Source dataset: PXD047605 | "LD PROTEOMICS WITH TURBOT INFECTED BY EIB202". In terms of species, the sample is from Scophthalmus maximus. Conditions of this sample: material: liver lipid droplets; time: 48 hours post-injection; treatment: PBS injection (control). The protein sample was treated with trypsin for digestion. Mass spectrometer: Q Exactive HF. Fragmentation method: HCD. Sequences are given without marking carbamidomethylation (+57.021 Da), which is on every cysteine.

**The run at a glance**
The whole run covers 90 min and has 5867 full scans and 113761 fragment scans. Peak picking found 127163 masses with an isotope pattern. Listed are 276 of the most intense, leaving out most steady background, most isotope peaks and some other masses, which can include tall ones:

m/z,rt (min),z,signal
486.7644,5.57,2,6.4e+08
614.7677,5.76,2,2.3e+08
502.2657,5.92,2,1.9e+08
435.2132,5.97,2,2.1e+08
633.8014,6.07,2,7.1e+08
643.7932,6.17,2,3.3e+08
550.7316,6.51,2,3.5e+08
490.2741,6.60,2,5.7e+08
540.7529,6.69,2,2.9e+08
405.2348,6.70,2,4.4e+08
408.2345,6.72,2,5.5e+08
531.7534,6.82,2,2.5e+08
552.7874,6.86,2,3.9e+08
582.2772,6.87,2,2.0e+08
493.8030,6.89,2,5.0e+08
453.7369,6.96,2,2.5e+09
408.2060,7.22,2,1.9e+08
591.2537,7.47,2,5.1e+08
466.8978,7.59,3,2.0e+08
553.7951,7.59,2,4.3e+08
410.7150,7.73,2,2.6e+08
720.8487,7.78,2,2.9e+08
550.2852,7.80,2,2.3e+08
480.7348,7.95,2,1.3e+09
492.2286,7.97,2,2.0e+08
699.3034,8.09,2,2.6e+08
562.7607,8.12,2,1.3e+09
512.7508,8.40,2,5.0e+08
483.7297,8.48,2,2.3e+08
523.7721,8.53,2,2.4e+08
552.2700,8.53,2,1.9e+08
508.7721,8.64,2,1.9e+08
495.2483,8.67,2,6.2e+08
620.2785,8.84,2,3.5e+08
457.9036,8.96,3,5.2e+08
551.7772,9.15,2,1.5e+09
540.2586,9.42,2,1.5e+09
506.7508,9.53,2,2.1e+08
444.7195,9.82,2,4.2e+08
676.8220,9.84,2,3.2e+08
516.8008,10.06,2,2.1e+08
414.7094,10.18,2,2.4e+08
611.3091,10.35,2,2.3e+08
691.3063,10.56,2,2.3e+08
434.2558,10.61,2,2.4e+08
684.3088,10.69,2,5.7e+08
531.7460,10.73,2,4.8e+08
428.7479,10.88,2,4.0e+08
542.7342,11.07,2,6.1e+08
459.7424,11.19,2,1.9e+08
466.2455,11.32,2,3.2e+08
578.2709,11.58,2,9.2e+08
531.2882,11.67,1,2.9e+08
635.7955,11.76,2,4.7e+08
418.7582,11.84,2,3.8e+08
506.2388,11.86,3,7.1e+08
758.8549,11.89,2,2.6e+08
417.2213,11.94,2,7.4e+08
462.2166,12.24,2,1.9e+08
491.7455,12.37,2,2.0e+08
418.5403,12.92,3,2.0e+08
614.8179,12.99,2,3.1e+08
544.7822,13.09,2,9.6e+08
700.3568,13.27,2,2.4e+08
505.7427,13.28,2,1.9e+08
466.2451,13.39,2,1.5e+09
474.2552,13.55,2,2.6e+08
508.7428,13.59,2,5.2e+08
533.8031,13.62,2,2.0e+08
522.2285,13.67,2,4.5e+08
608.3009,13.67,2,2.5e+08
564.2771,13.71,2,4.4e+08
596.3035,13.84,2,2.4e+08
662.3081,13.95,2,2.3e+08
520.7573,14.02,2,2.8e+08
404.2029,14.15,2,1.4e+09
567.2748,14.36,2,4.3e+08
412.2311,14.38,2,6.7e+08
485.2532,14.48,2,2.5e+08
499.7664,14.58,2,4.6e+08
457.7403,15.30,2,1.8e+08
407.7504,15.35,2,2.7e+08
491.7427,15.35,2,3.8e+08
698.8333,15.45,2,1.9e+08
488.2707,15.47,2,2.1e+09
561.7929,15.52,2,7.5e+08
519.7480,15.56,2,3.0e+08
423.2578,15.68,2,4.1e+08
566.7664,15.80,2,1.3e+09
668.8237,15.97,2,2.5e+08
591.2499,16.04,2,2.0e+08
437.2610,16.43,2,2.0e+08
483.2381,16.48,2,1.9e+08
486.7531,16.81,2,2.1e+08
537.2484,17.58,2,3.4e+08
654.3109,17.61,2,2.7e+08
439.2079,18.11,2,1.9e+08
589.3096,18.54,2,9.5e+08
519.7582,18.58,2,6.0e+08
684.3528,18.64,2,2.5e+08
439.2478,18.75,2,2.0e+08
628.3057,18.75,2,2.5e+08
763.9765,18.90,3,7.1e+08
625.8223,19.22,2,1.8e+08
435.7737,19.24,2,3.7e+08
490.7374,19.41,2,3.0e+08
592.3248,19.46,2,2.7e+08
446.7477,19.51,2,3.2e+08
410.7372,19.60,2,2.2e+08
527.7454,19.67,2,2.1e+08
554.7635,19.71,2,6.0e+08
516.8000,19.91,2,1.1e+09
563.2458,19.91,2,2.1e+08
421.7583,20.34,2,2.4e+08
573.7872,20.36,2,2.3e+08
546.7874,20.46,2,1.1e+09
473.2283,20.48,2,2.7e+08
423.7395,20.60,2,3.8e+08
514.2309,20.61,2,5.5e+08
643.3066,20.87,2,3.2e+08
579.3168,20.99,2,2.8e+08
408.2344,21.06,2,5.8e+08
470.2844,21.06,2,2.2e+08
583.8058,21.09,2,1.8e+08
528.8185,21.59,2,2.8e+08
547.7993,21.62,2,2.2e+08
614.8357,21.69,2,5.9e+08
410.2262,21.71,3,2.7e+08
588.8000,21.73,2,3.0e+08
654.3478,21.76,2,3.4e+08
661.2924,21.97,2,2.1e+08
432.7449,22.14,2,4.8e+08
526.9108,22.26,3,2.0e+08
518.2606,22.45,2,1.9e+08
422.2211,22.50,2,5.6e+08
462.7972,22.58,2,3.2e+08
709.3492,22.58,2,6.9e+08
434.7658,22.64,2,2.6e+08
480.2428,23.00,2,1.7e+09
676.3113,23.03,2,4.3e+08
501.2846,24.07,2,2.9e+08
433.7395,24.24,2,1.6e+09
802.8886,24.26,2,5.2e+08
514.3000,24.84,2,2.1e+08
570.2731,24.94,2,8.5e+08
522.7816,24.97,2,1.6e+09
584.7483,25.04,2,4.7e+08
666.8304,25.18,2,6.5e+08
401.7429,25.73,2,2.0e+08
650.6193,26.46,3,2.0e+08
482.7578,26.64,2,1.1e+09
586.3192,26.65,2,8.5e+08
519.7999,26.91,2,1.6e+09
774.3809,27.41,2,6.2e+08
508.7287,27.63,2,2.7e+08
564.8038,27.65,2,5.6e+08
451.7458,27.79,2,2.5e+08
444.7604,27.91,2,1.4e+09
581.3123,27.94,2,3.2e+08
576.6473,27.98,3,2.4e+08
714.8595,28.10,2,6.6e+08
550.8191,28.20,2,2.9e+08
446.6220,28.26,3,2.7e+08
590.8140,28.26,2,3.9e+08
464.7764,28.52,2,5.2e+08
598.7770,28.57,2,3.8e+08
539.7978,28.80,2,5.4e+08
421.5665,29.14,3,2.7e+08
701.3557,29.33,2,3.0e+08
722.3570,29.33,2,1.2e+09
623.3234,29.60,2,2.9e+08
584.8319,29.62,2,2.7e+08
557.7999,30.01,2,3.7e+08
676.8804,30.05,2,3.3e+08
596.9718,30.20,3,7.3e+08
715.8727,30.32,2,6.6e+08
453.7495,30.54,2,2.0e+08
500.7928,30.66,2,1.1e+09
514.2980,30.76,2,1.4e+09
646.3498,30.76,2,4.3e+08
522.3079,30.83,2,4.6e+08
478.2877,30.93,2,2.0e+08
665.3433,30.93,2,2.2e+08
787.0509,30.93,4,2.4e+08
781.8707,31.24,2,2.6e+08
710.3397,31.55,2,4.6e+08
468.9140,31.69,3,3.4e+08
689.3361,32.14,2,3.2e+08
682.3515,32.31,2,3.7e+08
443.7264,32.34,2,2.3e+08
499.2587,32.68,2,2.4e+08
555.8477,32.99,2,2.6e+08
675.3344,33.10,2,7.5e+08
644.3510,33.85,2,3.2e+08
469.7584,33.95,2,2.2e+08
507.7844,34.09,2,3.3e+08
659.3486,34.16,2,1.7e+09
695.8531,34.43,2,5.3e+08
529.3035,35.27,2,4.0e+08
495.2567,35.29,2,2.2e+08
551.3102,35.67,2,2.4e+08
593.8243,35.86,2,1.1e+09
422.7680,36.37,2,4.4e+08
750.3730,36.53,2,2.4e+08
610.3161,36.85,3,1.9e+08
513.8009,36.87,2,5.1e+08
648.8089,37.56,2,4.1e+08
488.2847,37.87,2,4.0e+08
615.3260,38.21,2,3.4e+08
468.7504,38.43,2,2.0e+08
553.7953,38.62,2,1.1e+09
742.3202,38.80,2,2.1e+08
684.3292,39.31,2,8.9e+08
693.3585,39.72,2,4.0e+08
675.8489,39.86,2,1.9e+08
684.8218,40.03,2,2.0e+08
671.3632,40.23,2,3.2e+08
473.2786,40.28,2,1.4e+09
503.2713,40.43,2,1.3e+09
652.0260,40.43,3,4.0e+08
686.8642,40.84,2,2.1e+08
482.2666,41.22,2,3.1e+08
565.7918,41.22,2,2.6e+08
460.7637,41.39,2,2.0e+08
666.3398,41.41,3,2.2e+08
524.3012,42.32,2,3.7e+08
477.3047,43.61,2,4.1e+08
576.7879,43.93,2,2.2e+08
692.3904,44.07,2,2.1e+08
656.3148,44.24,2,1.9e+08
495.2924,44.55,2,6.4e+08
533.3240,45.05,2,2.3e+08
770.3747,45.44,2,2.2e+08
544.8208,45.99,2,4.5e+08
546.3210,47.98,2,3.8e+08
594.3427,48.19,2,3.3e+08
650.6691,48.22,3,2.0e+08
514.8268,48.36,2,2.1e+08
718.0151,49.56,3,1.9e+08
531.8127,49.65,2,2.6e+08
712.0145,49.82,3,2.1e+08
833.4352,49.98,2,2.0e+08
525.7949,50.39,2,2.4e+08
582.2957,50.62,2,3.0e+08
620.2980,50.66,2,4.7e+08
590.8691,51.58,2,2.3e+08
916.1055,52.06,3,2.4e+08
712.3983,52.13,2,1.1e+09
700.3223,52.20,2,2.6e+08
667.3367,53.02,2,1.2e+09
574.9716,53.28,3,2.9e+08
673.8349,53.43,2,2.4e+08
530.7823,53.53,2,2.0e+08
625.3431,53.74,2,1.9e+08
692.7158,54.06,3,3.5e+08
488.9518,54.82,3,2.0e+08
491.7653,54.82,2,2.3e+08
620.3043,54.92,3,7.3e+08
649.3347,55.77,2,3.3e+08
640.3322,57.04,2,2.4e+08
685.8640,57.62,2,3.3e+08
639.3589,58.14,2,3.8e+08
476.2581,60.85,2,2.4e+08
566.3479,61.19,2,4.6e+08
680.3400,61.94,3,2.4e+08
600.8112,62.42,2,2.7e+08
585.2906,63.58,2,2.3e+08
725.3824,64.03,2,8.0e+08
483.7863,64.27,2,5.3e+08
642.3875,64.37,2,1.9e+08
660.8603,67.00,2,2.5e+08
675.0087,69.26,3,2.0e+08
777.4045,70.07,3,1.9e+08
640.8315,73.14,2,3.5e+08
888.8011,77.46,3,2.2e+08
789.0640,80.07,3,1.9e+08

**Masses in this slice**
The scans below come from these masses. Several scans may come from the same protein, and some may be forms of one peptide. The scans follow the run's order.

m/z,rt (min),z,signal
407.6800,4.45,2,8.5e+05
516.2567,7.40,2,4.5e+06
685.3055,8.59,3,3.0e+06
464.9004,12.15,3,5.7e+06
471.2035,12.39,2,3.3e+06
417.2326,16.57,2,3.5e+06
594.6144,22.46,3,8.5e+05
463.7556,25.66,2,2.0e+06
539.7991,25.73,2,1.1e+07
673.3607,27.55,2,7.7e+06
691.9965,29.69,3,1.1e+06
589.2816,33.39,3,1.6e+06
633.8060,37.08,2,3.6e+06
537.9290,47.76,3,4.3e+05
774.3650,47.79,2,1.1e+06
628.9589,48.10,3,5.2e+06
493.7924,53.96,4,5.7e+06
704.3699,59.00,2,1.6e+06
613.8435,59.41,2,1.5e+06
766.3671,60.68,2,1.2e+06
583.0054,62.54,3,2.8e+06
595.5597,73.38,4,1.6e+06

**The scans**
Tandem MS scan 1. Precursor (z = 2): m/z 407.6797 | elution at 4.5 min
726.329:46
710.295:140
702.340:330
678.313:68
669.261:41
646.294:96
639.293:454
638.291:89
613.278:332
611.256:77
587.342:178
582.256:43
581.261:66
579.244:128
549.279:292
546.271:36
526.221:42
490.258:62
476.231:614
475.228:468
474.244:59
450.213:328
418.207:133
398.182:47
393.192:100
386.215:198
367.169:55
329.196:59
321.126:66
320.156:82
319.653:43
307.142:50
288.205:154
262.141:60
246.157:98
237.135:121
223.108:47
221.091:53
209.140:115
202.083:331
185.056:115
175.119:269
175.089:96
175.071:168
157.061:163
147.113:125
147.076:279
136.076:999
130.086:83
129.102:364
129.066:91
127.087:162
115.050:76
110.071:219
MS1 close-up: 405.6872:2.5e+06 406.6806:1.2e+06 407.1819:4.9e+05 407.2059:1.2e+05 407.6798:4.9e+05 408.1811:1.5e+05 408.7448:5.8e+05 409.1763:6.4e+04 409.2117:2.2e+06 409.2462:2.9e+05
Proposed sequence: SNYGM[Oxidation]AR (99%)
Matched peaks: 136.076 Y immonium, 613.278 y(5)+, 202.083 b(2)+, 450.213 y(4)+, 549.279 y(5)-CH4SO+, 175.119 y(1)+, 386.215 y(4)-CH4SO+, 710.295 y(6)-NH3+, 185.056 b(2)-NH3+, 393.192 y(3)+, 246.157 y(2)+, 329.196 y(3)-CH4SO+, 307.142 y(5)++

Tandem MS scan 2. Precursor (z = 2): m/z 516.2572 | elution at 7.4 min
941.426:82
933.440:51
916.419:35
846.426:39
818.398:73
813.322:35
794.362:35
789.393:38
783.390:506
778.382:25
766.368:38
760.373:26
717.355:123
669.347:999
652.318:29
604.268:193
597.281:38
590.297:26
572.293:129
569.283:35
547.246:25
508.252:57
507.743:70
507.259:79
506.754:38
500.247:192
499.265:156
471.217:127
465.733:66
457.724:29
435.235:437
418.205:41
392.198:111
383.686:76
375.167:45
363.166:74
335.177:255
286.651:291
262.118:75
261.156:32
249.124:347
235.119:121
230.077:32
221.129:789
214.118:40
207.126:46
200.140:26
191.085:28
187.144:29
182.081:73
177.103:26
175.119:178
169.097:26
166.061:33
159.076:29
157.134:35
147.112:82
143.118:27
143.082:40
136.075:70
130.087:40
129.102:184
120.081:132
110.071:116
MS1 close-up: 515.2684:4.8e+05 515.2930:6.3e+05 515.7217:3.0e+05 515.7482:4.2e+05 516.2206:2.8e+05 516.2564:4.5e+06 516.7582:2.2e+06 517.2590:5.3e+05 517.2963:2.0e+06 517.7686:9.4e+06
Proposed sequence: TFNPHPYR (99%)
Matched peaks: 669.347 y(5)+, 221.129 a(2)+, 783.390 y(6)+, 435.235 y(3)+, 249.124 b(2)+, 286.651 y(4)++, 335.177 y(5)++, 175.119 y(1)+, 120.081 F immonium, 572.293 y(4)+, 235.119 PH internal, 110.071 H immonium, 392.198 y(6)++, 383.686 y(6)-NH3++, 262.118 FN internal, 363.166 b(3)+, 136.075 Y immonium, 507.743 p-NH3++, 465.733 y(7)++, 207.126 PH-CO internal, 418.205 y(3)-NH3+, 766.368 y(6)-NH3+, 597.281 b(5)+, 569.283 a(5)+, 652.318 y(5)-NH3+
Probable co-eluting peptide: VNTLGGDAER/2 at m/z 516.26, with 214.118 b(2)+, 547.246 y(5)+, 604.268 y(6)+, 717.355 y(7)+, 818.398 y(8)+

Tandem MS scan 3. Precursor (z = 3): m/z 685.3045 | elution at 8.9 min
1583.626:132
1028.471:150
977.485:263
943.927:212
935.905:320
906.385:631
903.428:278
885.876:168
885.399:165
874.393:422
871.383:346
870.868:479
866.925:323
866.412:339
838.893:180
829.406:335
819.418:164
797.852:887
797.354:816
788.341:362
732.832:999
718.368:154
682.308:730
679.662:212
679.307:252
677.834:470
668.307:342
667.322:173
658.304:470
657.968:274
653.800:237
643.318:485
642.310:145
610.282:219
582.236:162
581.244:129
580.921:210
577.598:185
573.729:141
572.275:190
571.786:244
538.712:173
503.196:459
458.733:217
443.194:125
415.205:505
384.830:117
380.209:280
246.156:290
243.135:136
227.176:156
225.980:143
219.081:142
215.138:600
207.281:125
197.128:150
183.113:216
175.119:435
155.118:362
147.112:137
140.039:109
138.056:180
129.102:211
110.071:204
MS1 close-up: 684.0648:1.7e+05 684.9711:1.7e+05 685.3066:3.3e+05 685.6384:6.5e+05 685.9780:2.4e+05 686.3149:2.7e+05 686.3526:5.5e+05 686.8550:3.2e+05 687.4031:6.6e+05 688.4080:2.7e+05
Proposed sequence: EIAM[Oxidation]ETGSSEEDVREEAR (99%)
Matched peaks: 732.832 y(13)++, 797.852 y(14)++ M+1, 797.354 y(14)++, 682.308 y(12)++, 906.385 y(16)++, 215.138 a(2)+, 643.318 y(5)-NH3+, 870.868 y(15)++, 175.119 y(1)+, 874.393 y(16)-CH4SO++, 788.341 y(14)-H2O++, 246.156 y(2)+, 380.209 y(6)++, 679.307 p-H2O+++, 653.800 y(11)++, 610.282 y(10)++, 580.921 y(15)+++, 243.135 b(2)+, 443.194 b(4)-H2O+

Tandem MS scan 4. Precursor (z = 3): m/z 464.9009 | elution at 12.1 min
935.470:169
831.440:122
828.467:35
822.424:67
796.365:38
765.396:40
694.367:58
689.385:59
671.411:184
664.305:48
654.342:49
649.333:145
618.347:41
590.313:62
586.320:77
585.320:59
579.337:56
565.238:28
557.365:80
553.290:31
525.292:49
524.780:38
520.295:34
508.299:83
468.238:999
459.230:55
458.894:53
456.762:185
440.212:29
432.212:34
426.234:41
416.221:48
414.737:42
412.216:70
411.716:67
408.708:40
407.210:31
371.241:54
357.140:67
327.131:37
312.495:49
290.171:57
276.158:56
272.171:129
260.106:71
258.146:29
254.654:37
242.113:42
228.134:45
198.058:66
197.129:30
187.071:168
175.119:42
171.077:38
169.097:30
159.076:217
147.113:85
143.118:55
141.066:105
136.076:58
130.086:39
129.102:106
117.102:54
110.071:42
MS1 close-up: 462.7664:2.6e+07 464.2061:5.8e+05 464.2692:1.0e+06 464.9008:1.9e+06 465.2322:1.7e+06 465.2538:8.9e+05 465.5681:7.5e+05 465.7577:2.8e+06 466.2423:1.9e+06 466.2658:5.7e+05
Proposed sequence: GETGLP[Oxidation]GADAHVPR (90%)
Matched peaks: 468.238 y(9)++, 159.076 a(2)+, 935.470 y(9)+, 187.071 b(2)+, 272.171 y(2)+, 508.299 y(4)+, 412.216 y(8)++ M+1, 411.716 y(8)++, 822.424 y(8)+, 357.140 P[Oxidation]GAD internal, 694.367 y(6)+, 290.171 y(5)++, 579.337 y(5)+, 459.230 p-NH3+++, 371.241 y(3)+, 458.894 p-H2O+++, 242.113 P[Oxidation]GA internal, 175.119 y(1)+, 110.071 H immonium, 765.396 y(7)+, 171.077 P[Oxidation]G internal, 524.780 y(10)++, 254.654 y(4)++, 327.131 b(4)-H2O+, 553.290 y(11)++, 197.129 VP internal, 440.212 b(5)-H2O+, 565.238 P[Oxidation]GADAH internal

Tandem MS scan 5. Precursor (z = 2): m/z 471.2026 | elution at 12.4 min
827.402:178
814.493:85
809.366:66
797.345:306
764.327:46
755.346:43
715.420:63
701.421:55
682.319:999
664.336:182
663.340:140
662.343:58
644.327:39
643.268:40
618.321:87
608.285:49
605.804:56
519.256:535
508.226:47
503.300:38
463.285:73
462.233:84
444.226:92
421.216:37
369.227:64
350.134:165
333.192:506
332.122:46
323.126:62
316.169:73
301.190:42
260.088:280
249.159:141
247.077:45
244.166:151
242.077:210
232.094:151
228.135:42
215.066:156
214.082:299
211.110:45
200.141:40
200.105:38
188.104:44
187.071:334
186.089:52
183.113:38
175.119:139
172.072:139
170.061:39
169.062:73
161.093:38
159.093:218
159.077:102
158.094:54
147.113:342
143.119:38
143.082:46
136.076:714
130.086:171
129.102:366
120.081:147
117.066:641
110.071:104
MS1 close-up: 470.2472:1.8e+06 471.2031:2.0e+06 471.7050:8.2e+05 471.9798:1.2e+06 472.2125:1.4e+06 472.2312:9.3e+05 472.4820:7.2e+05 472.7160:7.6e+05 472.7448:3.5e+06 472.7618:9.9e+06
Proposed sequence: GSDHGDEPK (35%)
Matched peaks: 682.319 y(6)+, 117.066 a(2)+, 129.102 y(1)-H2O+, 147.113 y(1)+, 797.345 y(7)+, 260.088 b(3)+, 242.077 b(3)-H2O+, 130.086 y(1)-NH3+, 232.094 a(3)+, 244.166 y(2)+, 110.071 H immonium

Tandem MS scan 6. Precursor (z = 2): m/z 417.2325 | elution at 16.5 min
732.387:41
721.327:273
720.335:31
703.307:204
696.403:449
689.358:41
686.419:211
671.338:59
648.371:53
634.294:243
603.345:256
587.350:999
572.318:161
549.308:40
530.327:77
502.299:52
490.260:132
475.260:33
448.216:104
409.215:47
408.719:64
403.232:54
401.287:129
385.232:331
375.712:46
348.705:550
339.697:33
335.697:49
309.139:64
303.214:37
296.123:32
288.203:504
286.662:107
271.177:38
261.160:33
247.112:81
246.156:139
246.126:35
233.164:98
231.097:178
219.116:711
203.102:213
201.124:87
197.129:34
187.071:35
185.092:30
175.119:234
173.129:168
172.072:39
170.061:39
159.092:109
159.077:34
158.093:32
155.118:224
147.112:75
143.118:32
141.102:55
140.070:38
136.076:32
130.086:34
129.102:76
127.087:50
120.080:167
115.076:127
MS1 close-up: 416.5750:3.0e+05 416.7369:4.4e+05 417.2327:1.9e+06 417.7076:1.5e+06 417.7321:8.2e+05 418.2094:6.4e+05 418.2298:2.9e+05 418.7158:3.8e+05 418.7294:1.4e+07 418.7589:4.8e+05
Proposed sequence: M[Oxidation]VGEILR (80%) or M[Oxidation]VGEIIR (20%)
The sequence fits with Ile and with Leu.
Matched peaks for the leading candidate: 587.350 y(5)+, 219.116 a(2)+, 288.203 y(2)+, 385.232 p-CH4SO++, 175.119 y(1)+, 686.419 y(6)+, 401.287 y(3)+, 247.112 b(2)+, 530.327 y(4)+, 408.719 p-NH3++, 271.177 y(2)-NH3+, 158.093 y(1)-NH3+

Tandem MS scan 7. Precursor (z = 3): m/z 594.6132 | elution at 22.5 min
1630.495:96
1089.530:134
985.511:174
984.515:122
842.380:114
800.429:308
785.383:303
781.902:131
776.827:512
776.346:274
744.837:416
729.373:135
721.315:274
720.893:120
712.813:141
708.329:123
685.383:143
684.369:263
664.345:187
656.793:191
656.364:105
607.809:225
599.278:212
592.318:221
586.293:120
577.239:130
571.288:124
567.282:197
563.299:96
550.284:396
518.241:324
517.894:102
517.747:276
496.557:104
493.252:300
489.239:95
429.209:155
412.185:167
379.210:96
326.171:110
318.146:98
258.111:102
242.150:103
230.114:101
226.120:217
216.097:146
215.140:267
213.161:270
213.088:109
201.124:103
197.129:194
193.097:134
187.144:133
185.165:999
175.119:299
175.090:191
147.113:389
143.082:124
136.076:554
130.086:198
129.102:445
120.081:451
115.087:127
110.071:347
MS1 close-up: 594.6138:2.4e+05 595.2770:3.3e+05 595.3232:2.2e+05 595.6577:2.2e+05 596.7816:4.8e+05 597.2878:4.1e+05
Proposed sequence: VLQEDYGTM[Oxidation]HVNFGR (99%)
Matched peaks: 185.165 a(2)+, 136.076 Y immonium, 776.827 y(13)-NH3++, 120.081 F immonium, 110.071 H immonium, 493.252 y(4)+, 175.119 y(1)+, 517.747 y(9)++, 776.346 y(13)-H2O++, 721.315 y(12)++, 213.161 b(2)+, 592.318 y(5)+, 599.278 y(10)++, 567.282 b(5)-H2O+, 656.793 y(11)++, 242.150 LQ internal, 258.111 QE internal, 230.114 QE-CO internal, 379.210 y(3)+, 489.239 y(8)++

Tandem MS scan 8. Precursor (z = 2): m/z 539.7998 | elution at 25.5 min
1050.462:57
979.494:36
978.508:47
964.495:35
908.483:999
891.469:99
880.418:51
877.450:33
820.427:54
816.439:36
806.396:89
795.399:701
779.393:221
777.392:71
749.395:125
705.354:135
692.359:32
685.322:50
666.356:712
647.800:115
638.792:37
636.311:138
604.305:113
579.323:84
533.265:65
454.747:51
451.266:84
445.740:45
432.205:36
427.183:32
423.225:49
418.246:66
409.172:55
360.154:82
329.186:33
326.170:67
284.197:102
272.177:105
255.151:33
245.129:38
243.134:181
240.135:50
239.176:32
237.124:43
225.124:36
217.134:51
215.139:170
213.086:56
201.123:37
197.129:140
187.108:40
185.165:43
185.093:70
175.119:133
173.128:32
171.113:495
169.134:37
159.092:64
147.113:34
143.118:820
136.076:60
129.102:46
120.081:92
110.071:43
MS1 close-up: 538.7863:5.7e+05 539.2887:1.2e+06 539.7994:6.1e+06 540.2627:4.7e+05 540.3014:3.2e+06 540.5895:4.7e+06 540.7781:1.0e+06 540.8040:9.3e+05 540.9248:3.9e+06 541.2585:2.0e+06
Proposed sequence: AVLESQYLR (99%)
Matched peaks: 908.483 y(7)+, 143.118 a(2)+, 666.356 y(5)+, 795.399 y(6)+, 171.113 b(2)+, 243.134 LE internal, 215.139 LE-CO internal, 175.119 y(1)+, 284.197 b(3)+, 451.266 y(3)+, 579.323 y(4)+, 777.392 y(6)-H2O+, 136.076 Y immonium, 454.747 y(7)++, 445.740 y(7)-H2O++, 225.124 LE-H2O internal

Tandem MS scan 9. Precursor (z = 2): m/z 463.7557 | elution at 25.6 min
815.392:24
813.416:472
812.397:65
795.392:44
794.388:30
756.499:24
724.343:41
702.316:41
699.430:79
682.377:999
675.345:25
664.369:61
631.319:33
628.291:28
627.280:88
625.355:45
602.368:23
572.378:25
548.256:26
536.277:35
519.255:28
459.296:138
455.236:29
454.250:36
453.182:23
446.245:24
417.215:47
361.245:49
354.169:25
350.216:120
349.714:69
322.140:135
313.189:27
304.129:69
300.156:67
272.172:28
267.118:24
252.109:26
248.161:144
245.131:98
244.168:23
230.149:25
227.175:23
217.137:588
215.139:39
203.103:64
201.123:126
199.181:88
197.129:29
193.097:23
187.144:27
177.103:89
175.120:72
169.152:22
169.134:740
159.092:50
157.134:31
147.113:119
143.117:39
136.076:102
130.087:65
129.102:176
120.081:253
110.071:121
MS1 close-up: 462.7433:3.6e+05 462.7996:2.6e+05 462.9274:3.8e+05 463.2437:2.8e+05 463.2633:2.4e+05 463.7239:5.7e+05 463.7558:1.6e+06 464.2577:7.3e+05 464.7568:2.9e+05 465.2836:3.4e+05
Proposed sequence: LMGYTLTK (99%)
Matched peaks: 682.377 y(6)+, 217.137 a(2)+, 813.416 y(7)+, 129.102 y(1)-H2O+, 248.161 y(2)+, 322.140 GYT internal, 147.113 y(1)+, 136.076 Y immonium, 245.131 b(2)+, 304.129 GYT-H2O internal, 130.087 y(1)-NH3+, 664.369 y(6)-H2O+, 361.245 y(3)+, 625.355 y(5)+, 215.139 TL internal, 197.129 TL-H2O internal, 455.236 p-NH3++, 187.144 TL-CO internal, 548.256 b(5)-H2O+, 230.149 y(2)-H2O+, 453.182 MGYT internal

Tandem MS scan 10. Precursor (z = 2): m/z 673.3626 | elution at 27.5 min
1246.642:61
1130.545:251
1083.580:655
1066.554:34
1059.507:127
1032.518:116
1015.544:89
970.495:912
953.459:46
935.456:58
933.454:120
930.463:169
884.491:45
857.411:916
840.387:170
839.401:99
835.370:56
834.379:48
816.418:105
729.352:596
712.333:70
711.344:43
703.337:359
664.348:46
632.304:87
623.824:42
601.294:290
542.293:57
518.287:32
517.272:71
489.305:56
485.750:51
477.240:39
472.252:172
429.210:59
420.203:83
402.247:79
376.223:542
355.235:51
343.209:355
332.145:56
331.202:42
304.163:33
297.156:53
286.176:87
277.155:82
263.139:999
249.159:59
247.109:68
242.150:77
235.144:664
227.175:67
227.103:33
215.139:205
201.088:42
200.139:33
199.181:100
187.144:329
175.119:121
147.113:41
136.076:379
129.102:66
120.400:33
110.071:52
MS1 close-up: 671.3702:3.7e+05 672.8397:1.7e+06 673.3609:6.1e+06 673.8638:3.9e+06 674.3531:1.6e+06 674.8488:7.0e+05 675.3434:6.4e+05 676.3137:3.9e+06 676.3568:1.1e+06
Proposed sequence: VYLLQQEEPAR (99%)
Matched peaks: 263.139 b(2)+, 857.411 y(7)+, 970.495 y(8)+, 235.144 a(2)+, 1083.580 y(9)+, 729.352 y(6)+, 376.223 b(3)+, 136.076 Y immonium, 343.209 y(3)+, 601.294 y(5)+, 472.252 y(4)+, 840.387 y(7)-NH3+, 175.119 y(1)+, 199.181 LL-CO internal, 839.401 y(7)-H2O+, 420.203 y(7)-H2O++, 277.155 YL internal, 242.150 LQ internal, 712.333 y(6)-NH3+, 227.175 LL internal, 1246.642 y(10)+, 429.210 y(7)++, 249.159 YL-CO internal, 542.293 y(9)++, 489.305 b(4)+, 485.750 y(8)++, 355.235 LLQ internal, 953.459 y(8)-NH3+, 664.348 p-H2O++, 711.344 y(6)-H2O+, 623.824 y(10)++, 477.240 y(8)-NH3++, 1066.554 y(9)-NH3+, 227.103 EP internal

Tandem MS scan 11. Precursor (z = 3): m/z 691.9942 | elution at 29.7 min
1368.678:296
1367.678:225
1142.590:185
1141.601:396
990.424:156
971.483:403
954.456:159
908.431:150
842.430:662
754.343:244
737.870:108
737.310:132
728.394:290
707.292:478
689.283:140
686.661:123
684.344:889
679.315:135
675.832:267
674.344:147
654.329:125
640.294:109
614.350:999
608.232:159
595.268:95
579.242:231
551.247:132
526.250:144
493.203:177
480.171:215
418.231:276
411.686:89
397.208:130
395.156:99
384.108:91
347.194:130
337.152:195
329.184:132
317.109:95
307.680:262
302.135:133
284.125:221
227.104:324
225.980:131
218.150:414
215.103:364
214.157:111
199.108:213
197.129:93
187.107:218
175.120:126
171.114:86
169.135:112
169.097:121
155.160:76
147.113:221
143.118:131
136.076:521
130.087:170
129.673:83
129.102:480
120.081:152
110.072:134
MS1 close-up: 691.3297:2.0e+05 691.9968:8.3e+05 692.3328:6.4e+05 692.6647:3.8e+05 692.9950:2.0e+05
Proposed sequence: VDSGGYQPEGLENNPVAEAK (99%)
Matched peaks: 614.350 y(6)+, 684.344 y(13)++, 842.430 y(8)+, 136.076 Y immonium, 129.102 y(1)-H2O+, 707.292 b(7)+, 218.150 y(2)+, 971.483 y(9)+, 1141.601 y(11)+, 215.103 b(2)+, 227.104 PE internal, 1368.678 y(13)+ M+1, 728.394 y(7)+, 418.231 y(4)+, 675.832 y(13)-NH3++, 307.680 y(6)++, 579.242 b(6)+, 1367.678 y(13)+, 147.113 y(1)+, 284.125 b(3)-H2O+, 187.107 a(2)+, 199.108 PE-CO internal, 130.087 y(1)-NH3+, 954.456 y(9)-NH3+, 990.424 b(10)+, 526.250 PEGLE internal, 689.283 b(7)-H2O+, 302.135 b(3)+, 329.184 y(3)-H2O+, 551.247 a(6)+, 143.118 GL-CO internal, 347.194 y(3)+, 397.208 PEGL internal, 169.135 PV-CO internal, 640.294 PEGLEN internal, 317.109 DSGG internal, 197.129 PV internal, 171.114 GL internal

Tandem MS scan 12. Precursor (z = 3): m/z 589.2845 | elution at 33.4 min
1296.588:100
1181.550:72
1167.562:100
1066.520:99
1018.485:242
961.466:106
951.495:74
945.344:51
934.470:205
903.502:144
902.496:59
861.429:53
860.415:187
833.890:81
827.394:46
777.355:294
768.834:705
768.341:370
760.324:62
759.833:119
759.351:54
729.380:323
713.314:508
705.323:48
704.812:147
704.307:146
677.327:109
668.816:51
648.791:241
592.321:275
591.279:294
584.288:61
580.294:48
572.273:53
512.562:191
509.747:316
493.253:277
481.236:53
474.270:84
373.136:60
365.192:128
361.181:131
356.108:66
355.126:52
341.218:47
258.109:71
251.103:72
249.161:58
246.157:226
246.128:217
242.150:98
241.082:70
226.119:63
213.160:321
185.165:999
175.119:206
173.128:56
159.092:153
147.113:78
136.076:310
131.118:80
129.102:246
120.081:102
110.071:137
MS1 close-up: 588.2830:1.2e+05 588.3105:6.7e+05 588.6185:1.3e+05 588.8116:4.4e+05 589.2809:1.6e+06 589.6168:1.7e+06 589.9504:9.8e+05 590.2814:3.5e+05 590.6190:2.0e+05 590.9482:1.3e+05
Against scan 7, the neutral mass is about 15.99 Da lighter. Shared peaks include scan 7's b(2)+, y(1)+, y(4)+ and y(5)+. Shifted by that mass, divided by the ion's charge: that scan's y(8)++ to 481.236, y(9)++ to 509.747, y(10)++ to 591.279, y(11)++ to 648.791, y(12)++ to 713.314.
Proposed sequence: VLQEDYGTMHVNFGR (99%)
Matched peaks: 185.165 a(2)+, 768.834 y(13)-NH3++, 713.314 y(12)++, 768.341 y(13)-H2O++, 729.380 y(6)+, 213.160 b(2)+, 509.747 y(9)++, 136.076 Y immonium, 591.279 y(10)++, 493.253 y(4)+, 592.321 y(5)+, 1018.485 y(9)+, 648.791 y(11)++, 175.119 y(1)+, 860.415 y(7)+, 704.812 y(12)-H2O++ M+1, 704.307 y(12)-H2O++, 110.071 H immonium, 365.192 y(6)++, 961.466 y(8)+, 120.081 F immonium, 1296.588 y(11)+, 242.150 LQ internal, 833.890 y(14)++, 1181.550 y(10)+, 258.109 QE internal, 373.136 QED internal, 759.351 b(13)-NH3++, 481.236 y(8)++, 355.126 QED-H2O internal, 341.218 b(3)+

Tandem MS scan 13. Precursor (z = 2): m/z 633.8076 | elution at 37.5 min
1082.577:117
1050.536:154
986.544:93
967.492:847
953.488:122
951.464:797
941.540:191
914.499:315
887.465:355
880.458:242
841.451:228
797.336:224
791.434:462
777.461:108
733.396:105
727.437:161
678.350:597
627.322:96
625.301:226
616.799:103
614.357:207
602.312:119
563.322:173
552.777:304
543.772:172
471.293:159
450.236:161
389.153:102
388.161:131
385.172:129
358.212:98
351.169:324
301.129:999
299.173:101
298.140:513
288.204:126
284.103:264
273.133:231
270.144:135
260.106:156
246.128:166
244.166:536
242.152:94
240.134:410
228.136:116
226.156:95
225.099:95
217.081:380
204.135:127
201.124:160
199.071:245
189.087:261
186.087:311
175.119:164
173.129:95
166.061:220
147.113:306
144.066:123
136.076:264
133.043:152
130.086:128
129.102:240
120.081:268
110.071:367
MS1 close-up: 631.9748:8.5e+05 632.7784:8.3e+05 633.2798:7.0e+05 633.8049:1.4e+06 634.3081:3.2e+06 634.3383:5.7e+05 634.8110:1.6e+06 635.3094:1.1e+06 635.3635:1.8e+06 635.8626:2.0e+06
Proposed sequence: DTVCIDLVM[Oxidation]GK (99%)
Matched peaks: 951.464 y(8)+, 678.350 y(6)+, 298.140 b(3)-H2O+, 791.434 y(7)+, 217.081 b(2)+, 887.465 y(8)-CH4SO+, 351.169 y(3)+, 147.113 y(1)+, 189.087 a(2)+, 199.071 b(2)-H2O+, 129.102 y(1)-H2O+, 563.322 y(5)+, 727.437 y(7)-CH4SO+, 450.236 y(4)+, 1050.536 y(9)+, 133.043 C(cam) immonium, 130.086 y(1)-NH3+, 204.135 y(2)+

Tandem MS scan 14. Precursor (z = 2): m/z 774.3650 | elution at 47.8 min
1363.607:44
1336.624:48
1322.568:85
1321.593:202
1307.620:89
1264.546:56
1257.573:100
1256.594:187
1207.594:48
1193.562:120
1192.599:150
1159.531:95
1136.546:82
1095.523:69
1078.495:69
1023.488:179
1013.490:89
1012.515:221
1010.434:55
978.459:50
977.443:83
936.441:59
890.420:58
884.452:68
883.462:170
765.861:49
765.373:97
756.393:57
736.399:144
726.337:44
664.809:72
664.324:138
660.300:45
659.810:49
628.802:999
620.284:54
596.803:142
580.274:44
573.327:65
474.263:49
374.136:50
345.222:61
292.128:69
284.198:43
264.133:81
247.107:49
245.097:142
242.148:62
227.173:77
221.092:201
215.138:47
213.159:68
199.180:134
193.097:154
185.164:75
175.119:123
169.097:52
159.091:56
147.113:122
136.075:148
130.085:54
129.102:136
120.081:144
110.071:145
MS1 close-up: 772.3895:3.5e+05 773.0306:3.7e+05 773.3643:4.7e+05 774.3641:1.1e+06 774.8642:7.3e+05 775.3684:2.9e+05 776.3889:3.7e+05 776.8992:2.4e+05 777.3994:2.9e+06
Proposed sequence: GYAPM[Oxidation]EFYVEGLR (99%)
Matched peaks: 628.802 y(10)++, 1012.515 y(8)+, 221.092 b(2)+, 1256.594 y(10)+, 883.462 y(7)+, 193.097 a(2)+, 1192.599 y(10)-CH4SO+, 136.075 Y immonium, 736.399 y(6)+, 120.081 F immonium, 596.803 y(10)-CH4SO++, 245.097 PM[Oxidation] internal, 664.324 y(11)++, 175.119 y(1)+, 1159.531 y(9)+, 264.133 a(3)+, 292.128 b(3)+, 573.327 y(5)+, 345.222 y(3)+, 620.284 y(10)-NH3++, 169.097 AP internal, 374.136 PM[Oxidation]E internal, 474.263 y(4)+, 765.861 p-NH3++, 580.274 y(9)++

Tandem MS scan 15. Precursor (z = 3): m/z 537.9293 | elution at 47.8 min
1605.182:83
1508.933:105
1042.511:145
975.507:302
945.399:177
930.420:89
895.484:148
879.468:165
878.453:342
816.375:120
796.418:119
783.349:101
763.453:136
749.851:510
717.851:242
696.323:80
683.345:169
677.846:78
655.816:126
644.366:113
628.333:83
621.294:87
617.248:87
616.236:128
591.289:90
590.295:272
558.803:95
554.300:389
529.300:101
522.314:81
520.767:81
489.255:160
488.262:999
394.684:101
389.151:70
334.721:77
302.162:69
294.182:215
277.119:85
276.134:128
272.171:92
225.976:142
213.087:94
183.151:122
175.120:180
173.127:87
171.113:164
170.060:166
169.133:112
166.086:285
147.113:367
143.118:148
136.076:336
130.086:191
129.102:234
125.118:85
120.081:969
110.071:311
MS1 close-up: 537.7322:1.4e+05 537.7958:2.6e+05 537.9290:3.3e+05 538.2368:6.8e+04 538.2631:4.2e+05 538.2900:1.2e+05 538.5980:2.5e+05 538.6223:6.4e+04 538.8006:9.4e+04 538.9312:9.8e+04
Proposed sequence: LGMMHM[Oxidation]VLEPYFK (98%)
Matched peaks: 120.081 F immonium, 749.851 y(12)++, 554.300 y(4)+, 147.113 y(1)+, 878.453 y(7)-NH3+, 136.076 Y immonium, 110.071 H immonium, 590.295 y(9)++, 717.851 y(12)-CH4SO++, 129.102 y(1)-H2O+, 294.182 y(2)+, 130.086 y(1)-NH3+, 683.345 y(5)+, 171.113 b(2)+, 895.484 y(7)+, 143.118 a(2)+, 1042.511 y(8)+, 655.816 y(10)++, 796.418 y(6)+

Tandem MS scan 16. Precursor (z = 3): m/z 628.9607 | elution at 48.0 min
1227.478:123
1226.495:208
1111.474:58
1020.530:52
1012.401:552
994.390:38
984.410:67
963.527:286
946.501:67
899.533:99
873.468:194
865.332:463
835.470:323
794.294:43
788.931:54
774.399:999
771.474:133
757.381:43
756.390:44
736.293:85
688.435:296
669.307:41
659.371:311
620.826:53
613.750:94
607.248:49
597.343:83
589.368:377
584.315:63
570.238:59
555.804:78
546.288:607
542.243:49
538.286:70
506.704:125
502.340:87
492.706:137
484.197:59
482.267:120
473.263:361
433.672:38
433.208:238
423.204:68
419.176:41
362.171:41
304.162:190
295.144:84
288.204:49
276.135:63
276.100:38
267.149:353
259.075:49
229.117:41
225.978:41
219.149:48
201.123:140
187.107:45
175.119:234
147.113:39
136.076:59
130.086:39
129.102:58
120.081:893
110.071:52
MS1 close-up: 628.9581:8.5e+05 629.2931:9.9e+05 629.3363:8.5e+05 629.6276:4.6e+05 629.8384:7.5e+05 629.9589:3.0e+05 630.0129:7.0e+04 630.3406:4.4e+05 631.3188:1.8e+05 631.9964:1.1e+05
Proposed sequence: AGPEHDEEFVDILEER (99%)
Matched peaks: 774.399 y(6)+, 120.081 F immonium, 546.288 y(4)+, 1012.401 b(9)+, 865.332 b(8)+, 659.371 y(5)+, 433.208 y(3)+, 175.119 y(1)+, 1226.495 b(11)+, 873.468 y(7)+, 304.162 y(2)+, 201.123 DI-CO internal, 506.704 b(9)++, 613.750 b(11)++, 736.293 b(7)+, 984.410 a(9)+, 1111.474 b(10)+, 110.071 H immonium, 1020.530 y(8)+, 607.248 b(6)+, 756.390 y(6)-H2O+, 362.171 FVD internal, 229.117 DI internal, 994.390 b(9)-H2O+
Probable co-eluting peptide: FFQM[Oxidation]VSTIIR/2 at m/z 629.34, with 288.204 y(2)+, 295.144 b(2)+, 423.204 b(3)+, 570.238 b(4)+, 589.368 y(5)+, 669.307 b(5)+, 688.435 y(6)+, 835.470 y(7)+, 963.527 y(8)+

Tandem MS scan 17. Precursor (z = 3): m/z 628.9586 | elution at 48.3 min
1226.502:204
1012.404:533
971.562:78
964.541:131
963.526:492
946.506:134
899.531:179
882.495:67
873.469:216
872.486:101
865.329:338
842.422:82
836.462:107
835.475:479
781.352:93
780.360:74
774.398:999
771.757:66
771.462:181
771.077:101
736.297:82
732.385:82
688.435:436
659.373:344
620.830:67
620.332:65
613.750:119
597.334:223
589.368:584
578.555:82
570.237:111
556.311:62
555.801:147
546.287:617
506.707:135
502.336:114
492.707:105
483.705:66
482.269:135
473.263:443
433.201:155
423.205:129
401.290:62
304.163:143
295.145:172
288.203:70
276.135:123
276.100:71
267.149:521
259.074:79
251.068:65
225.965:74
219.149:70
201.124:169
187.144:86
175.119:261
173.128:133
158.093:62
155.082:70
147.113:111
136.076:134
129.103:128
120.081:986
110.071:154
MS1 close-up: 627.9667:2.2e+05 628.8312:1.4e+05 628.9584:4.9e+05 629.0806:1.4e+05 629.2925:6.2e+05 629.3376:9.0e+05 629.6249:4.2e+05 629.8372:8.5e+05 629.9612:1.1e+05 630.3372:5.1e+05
The same precursor as scan 16 and at about the same time. Shared peaks include scan 16's b(11)++, y(1)+, y(2)+, y(3)+, y(4)+, y(5)+, y(6)+ and y(7)+.
Proposed sequence: AGPEHDEEFVDILEER (99%)
Matched peaks: 774.398 y(6)+, 120.081 F immonium, 546.287 y(4)+, 1012.404 b(9)+, 659.373 y(5)+, 865.329 b(8)+, 175.119 y(1)+, 873.469 y(7)+, 1226.502 b(11)+, 433.201 y(3)+, 110.071 H immonium, 304.163 y(2)+, 506.707 b(9)++, 613.750 b(11)++, 736.297 b(7)+, 155.082 GP internal, 158.093 y(1)-NH3+
Probable co-eluting peptide: FFQM[Oxidation]VSTIIR/2 at m/z 629.34, with 288.203 y(2)+, 295.145 b(2)+, 401.290 y(3)+, 423.205 b(3)+, 502.336 y(4)+, 570.237 b(4)+, 589.368 y(5)+, 688.435 y(6)+, 835.475 y(7)+, 963.526 y(8)+

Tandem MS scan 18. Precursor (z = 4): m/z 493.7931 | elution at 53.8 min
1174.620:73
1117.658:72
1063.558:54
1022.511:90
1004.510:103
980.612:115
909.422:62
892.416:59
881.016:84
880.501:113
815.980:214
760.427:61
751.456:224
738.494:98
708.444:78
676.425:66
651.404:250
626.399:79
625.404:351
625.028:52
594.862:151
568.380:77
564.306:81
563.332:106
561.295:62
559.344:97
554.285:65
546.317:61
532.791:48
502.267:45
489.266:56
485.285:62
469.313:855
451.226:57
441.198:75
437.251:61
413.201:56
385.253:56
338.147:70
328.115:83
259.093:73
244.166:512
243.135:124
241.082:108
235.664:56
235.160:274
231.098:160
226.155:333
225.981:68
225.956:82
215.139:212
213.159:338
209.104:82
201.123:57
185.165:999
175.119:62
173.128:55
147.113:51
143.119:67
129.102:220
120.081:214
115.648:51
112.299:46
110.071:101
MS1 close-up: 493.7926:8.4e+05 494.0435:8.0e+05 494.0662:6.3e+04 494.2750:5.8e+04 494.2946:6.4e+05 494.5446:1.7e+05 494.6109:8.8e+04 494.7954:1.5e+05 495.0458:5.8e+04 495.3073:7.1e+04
Proposed sequence: VLEESLLAHELLGVPKPK (99%)
Matched peaks: 185.165 a(2)+, 469.313 y(4)+, 244.166 y(2)+, 625.404 y(6)+, 213.159 b(2)+, 226.155 y(2)-H2O+, 235.160 y(4)++, 651.404 y(12)++, 751.456 y(14)++, 129.102 y(1)-H2O+, 815.980 y(15)++, 215.139 LE-CO internal, 231.098 EE-CO internal, 594.862 y(11)++, 243.135 LE internal, 980.612 y(9)+, 880.501 y(16)++, 241.082 EE-H2O internal, 110.071 H immonium, 738.494 y(7)+, 559.344 y(10)++, 209.104 AH internal, 568.380 y(5)+, 259.093 EE internal, 338.147 AHE internal, 561.295 b(10)++, 201.123 SL internal, 235.664 y(4)++ M+1, 173.128 SL-CO internal, 625.028 y(17)+++, 147.113 y(1)+

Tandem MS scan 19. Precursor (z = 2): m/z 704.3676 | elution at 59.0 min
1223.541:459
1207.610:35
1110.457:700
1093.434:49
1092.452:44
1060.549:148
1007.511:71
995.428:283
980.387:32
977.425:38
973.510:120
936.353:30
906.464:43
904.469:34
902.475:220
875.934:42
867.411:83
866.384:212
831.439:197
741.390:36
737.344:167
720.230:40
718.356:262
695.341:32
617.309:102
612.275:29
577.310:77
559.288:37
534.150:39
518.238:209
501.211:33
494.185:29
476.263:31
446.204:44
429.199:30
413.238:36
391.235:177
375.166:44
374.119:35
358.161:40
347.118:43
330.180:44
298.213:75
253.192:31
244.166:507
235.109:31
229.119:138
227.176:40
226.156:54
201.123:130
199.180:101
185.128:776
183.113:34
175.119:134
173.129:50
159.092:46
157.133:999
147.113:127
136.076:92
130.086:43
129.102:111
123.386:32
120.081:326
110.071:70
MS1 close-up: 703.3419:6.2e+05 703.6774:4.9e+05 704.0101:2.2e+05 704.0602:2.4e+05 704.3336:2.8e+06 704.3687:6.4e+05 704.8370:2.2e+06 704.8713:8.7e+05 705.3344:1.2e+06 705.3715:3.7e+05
Proposed sequence: LSFSAALTVPMDR (99%)
Matched peaks: 120.081 F immonium, 718.356 y(6)+, 902.475 y(8)+, 518.238 y(4)+, 831.439 y(7)+, 1060.549 y(10)+, 175.119 y(1)+, 201.123 b(2)+, 973.510 y(9)+, 617.309 y(5)+, 173.129 a(2)+, 330.180 b(3)-H2O+, 559.288 b(6)-H2O+, 1207.610 y(11)+, 183.113 b(2)-H2O+, 501.211 y(4)-NH3+

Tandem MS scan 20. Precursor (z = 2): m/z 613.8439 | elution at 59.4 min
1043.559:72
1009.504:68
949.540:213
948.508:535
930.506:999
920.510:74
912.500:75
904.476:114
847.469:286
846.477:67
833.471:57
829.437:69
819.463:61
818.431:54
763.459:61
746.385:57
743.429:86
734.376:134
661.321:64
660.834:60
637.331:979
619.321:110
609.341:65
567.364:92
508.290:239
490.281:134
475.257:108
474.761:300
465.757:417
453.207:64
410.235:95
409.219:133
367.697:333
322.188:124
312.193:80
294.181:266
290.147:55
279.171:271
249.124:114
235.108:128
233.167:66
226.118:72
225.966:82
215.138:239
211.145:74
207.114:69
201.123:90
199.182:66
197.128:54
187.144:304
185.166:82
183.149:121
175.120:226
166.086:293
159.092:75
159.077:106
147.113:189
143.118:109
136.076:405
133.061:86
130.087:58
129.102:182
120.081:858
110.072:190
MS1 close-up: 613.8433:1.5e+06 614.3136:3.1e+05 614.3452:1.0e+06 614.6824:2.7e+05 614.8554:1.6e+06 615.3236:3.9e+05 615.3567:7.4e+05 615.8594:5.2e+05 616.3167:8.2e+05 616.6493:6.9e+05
Proposed sequence: LAHSVEPLTIF (99%)
Matched peaks: 930.506 b(9)-H2O+, 637.331 b(6)+, 120.081 F immonium, 948.508 b(9)+, 465.757 b(9)-H2O++, 367.697 b(7)++, 187.144 LT-CO internal, 474.761 b(9)++, 166.086 y(1)+, 847.469 b(8)+, 279.171 y(2)+, 294.181 PLT-H2O internal, 508.290 b(5)+, 215.138 LT internal, 110.072 H immonium, 734.376 b(7)+, 490.281 b(5)-H2O+, 409.219 b(4)+, 322.188 b(3)+, 183.149 PL-CO internal, 619.321 b(6)-H2O+, 312.193 PLT internal, 211.145 PL internal, 609.341 a(6)+, 453.207 HSVE internal, 197.128 LT-H2O internal

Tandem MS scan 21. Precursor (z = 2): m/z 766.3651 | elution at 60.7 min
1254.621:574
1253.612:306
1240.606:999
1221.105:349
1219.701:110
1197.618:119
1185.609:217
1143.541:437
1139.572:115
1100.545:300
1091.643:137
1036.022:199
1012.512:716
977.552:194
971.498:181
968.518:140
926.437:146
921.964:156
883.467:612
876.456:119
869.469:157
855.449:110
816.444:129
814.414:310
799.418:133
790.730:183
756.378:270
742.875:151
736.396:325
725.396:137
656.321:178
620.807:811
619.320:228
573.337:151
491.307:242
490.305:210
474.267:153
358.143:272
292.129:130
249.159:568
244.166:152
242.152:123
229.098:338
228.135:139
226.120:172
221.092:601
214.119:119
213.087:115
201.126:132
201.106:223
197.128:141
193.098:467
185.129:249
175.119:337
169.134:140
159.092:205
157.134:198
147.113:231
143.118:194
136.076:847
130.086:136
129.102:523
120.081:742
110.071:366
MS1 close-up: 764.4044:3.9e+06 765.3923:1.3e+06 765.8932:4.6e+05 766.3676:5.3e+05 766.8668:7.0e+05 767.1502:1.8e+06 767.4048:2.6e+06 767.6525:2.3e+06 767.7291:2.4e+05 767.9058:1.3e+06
Against scan 14, the neutral mass is about 16.00 Da lighter. Shared peaks include scan 14's b(2)+, b(3)+, y(1)+, y(4)+, y(5)+, y(6)+, y(7)+ and y(8)+. Moved by the same mass, divided by the ion's charge: scan 14's y(9)+ to 1143.541, y(10)+ to 1240.606, y(10)++ to 620.807, y(11)++ to 656.321.
Proposed sequence: GYAPMEFYVEGLR (99%)
Matched peaks: 1240.606 y(10)+, 136.076 Y immonium, 620.807 y(10)++, 120.081 F immonium, 1012.512 y(8)+, 883.467 y(7)+, 221.092 b(2)+, 193.098 a(2)+, 1143.541 y(9)+, 175.119 y(1)+, 736.396 y(6)+, 358.143 PME internal, 656.321 y(11)++, 474.267 y(4)+, 573.337 y(5)+, 292.129 b(3)+

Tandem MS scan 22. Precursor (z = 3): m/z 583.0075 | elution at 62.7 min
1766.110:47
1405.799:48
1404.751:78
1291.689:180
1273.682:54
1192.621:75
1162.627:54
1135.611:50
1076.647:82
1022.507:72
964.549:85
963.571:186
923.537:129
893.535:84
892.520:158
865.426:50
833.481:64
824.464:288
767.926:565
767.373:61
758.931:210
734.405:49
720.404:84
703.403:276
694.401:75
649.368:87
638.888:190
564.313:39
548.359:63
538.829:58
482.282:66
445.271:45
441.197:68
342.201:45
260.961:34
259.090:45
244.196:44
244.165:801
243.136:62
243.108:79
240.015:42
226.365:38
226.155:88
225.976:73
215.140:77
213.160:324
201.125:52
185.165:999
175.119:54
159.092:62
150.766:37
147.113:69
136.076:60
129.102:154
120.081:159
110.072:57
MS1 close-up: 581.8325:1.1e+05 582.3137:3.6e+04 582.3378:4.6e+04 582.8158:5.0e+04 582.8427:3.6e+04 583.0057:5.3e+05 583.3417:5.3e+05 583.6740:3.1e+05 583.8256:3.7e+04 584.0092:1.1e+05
Relative to scan 18, this peptide measures about 225.14 Da lighter. The peaks in common include scan 18's b(2)+, y(1)+ and y(2)+. Moved by the same mass, divided by the ion's charge: that scan's y(11)++ to 482.282 (y(9)++ here), y(12)++ to 538.829 (y(10)++ here), y(14)++ to 638.888 (y(12)++ here), y(15)++ to 703.403 (y(13)++ here), y(16)++ to 767.926 (y(14)++ here).
Proposed sequence: VLEESLLAHELLGVPK (99%)
Matched peaks: 185.165 a(2)+, 244.165 y(2)+, 767.926 y(14)++, 213.160 b(2)+, 824.464 y(15)++, 703.403 y(13)++, 758.931 y(14)-H2O++, 638.888 y(12)++, 963.571 y(9)+, 892.520 y(8)+, 129.102 y(1)-H2O+, 226.155 y(2)-H2O+, 1076.647 y(10)+, 1404.751 b(13)+, 694.401 y(13)-H2O++, 147.113 y(1)+, 482.282 y(9)++, 538.829 y(10)++, 110.072 H immonium, 201.125 SL internal, 1405.799 y(13)+, 259.090 EE internal, 342.201 b(3)+

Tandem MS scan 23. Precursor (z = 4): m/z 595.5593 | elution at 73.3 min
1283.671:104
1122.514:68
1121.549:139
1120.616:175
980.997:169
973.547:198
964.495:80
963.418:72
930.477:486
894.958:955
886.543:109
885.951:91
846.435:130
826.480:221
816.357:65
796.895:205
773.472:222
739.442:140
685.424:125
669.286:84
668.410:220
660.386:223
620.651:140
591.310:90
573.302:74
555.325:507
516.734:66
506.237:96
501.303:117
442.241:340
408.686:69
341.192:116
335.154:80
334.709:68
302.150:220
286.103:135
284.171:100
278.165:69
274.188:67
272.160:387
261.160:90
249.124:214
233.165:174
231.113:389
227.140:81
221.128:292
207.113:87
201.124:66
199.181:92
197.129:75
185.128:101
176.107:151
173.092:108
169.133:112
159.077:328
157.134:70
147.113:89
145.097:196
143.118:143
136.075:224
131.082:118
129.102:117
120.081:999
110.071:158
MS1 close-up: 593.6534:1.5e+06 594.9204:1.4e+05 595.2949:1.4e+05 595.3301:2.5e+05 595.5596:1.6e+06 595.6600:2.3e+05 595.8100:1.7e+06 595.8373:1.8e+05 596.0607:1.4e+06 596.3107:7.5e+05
Proposed sequence: TGIFTAPVDGHYFFSAILTGHK (99%)
Matched peaks: 120.081 F immonium, 894.958 y(16)++, 555.325 y(5)+, 930.477 y(17)++, 231.113 FT-H2O internal, 272.160 b(3)+, 442.241 y(4)+, 159.077 b(2)+, 221.128 FT-CO internal, 136.075 Y immonium, 826.480 y(8)+, 668.410 y(6)+, 249.124 FT internal, 796.895 y(14)++, 973.547 y(9)+, 145.097 TA-CO internal, 1120.616 y(10)+, 233.165 IF-CO internal, 980.997 y(18)++, 110.071 H immonium, 739.442 y(7)+, 620.651 y(17)+++, 846.435 y(15)++, 131.082 a(2)+, 129.102 y(1)-H2O+, 341.192 y(3)+, 169.133 PV-CO internal, 173.092 TA internal, 1283.671 y(11)+, 185.128 AI internal, 284.171 y(2)+, 506.237 PVDGH internal, 885.951 y(16)-H2O++, 261.160 IF internal, 591.310 b(6)+, 147.113 y(1)+, 197.129 PV internal, 573.302 b(6)-H2O+, 157.134 AI-CO internal, 278.165 y(5)++, 334.709 y(6)++

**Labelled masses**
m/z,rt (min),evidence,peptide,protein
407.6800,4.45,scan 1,SNYGM[Oxidation]AR,Putative EMILIN-1-like (A0A2U9BAV3)
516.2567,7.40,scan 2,TFNPHPYR,Putative dihydroxyacetone phosphate acyltransferase (A0A2U9CTF1)
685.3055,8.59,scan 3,EIAM[Oxidation]ETGSSEEDVREEAR,Putative dihydroxyacetone phosphate acyltransferase (A0A2U9CTF1)
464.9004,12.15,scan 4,GETGLP[Oxidation]GADAHVPR,Putative EMILIN-1-like (A0A2U9BAV3)
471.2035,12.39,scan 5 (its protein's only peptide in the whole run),GSDHGDEPK (only a guess),"Protein kinase domain-containing protein (A0A6A4SBL8), if the peptide is right (rests on one peptide)"
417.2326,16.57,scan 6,M[Oxidation]VGEILR (I or L uncertain),Putative dihydroxyacetone phosphate acyltransferase (A0A2U9CTF1)
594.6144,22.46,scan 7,VLQEDYGTM[Oxidation]HVNFGR,Putative dihydroxyacetone phosphate acyltransferase (A0A2U9CTF1)
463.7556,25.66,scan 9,LMGYTLTK,Putative dihydroxyacetone phosphate acyltransferase (A0A2U9CTF1)
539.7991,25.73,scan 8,AVLESQYLR,Putative dihydroxyacetone phosphate acyltransferase (A0A2U9CTF1)
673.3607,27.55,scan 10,VYLLQQEEPAR,Putative dihydroxyacetone phosphate acyltransferase (A0A2U9CTF1)
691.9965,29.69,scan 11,VDSGGYQPEGLENNPVAEAK,Putative EMILIN-1-like (A0A2U9BAV3)
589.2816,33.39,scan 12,VLQEDYGTMHVNFGR,Putative dihydroxyacetone phosphate acyltransferase (A0A2U9CTF1)
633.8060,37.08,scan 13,DTVCIDLVM[Oxidation]GK,Putative EMILIN-1-like (A0A2U9BAV3)
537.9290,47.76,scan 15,LGMMHM[Oxidation]VLEPYFK,Putative dihydroxyacetone phosphate acyltransferase (A0A2U9CTF1)
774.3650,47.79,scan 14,GYAPM[Oxidation]EFYVEGLR,Putative dihydroxyacetone phosphate acyltransferase (A0A2U9CTF1)
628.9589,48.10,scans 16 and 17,AGPEHDEEFVDILEER,Putative dihydroxyacetone phosphate acyltransferase (A0A2U9CTF1)
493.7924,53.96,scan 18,VLEESLLAHELLGVPKPK,Putative dihydroxyacetone phosphate acyltransferase (A0A2U9CTF1)
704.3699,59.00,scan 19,LSFSAALTVPMDR,Putative EMILIN-1-like (A0A2U9BAV3)
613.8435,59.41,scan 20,LAHSVEPLTIF,Putative EMILIN-1-like (A0A2U9BAV3)
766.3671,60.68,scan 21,GYAPMEFYVEGLR,Putative dihydroxyacetone phosphate acyltransferase (A0A2U9CTF1)
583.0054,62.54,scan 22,VLEESLLAHELLGVPK,Putative dihydroxyacetone phosphate acyltransferase (A0A2U9CTF1)
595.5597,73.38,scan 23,TGIFTAPVDGHYFFSAILTGHK,Putative EMILIN-1-like (A0A2U9BAV3)

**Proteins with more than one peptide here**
- Scans 1, 4, 11, 13, 19, 20 and 23: 7 peptides of Putative EMILIN-1-like (SMAX5B_007981, A0A2U9BAV3). These scans cover residues 1005-1031, 1052-1073, 1084-1110 and 1129-1150 of its 1159 residues.
- Scans 2, 3, 6, 7, 8, 9, 10, 12, 14, 15, 16, 17, 18, 21 and 22: 12 peptides of Putative dihydroxyacetone phosphate acyltransferase (SMAX5B_008248, A0A2U9CTF1). These scans cover residues 46-61, 73-80, 93-101, 106-123, 140-147, 215-221, 253-265, 276-288, 306-323, 335-349 and 478-488 of its 713 residues.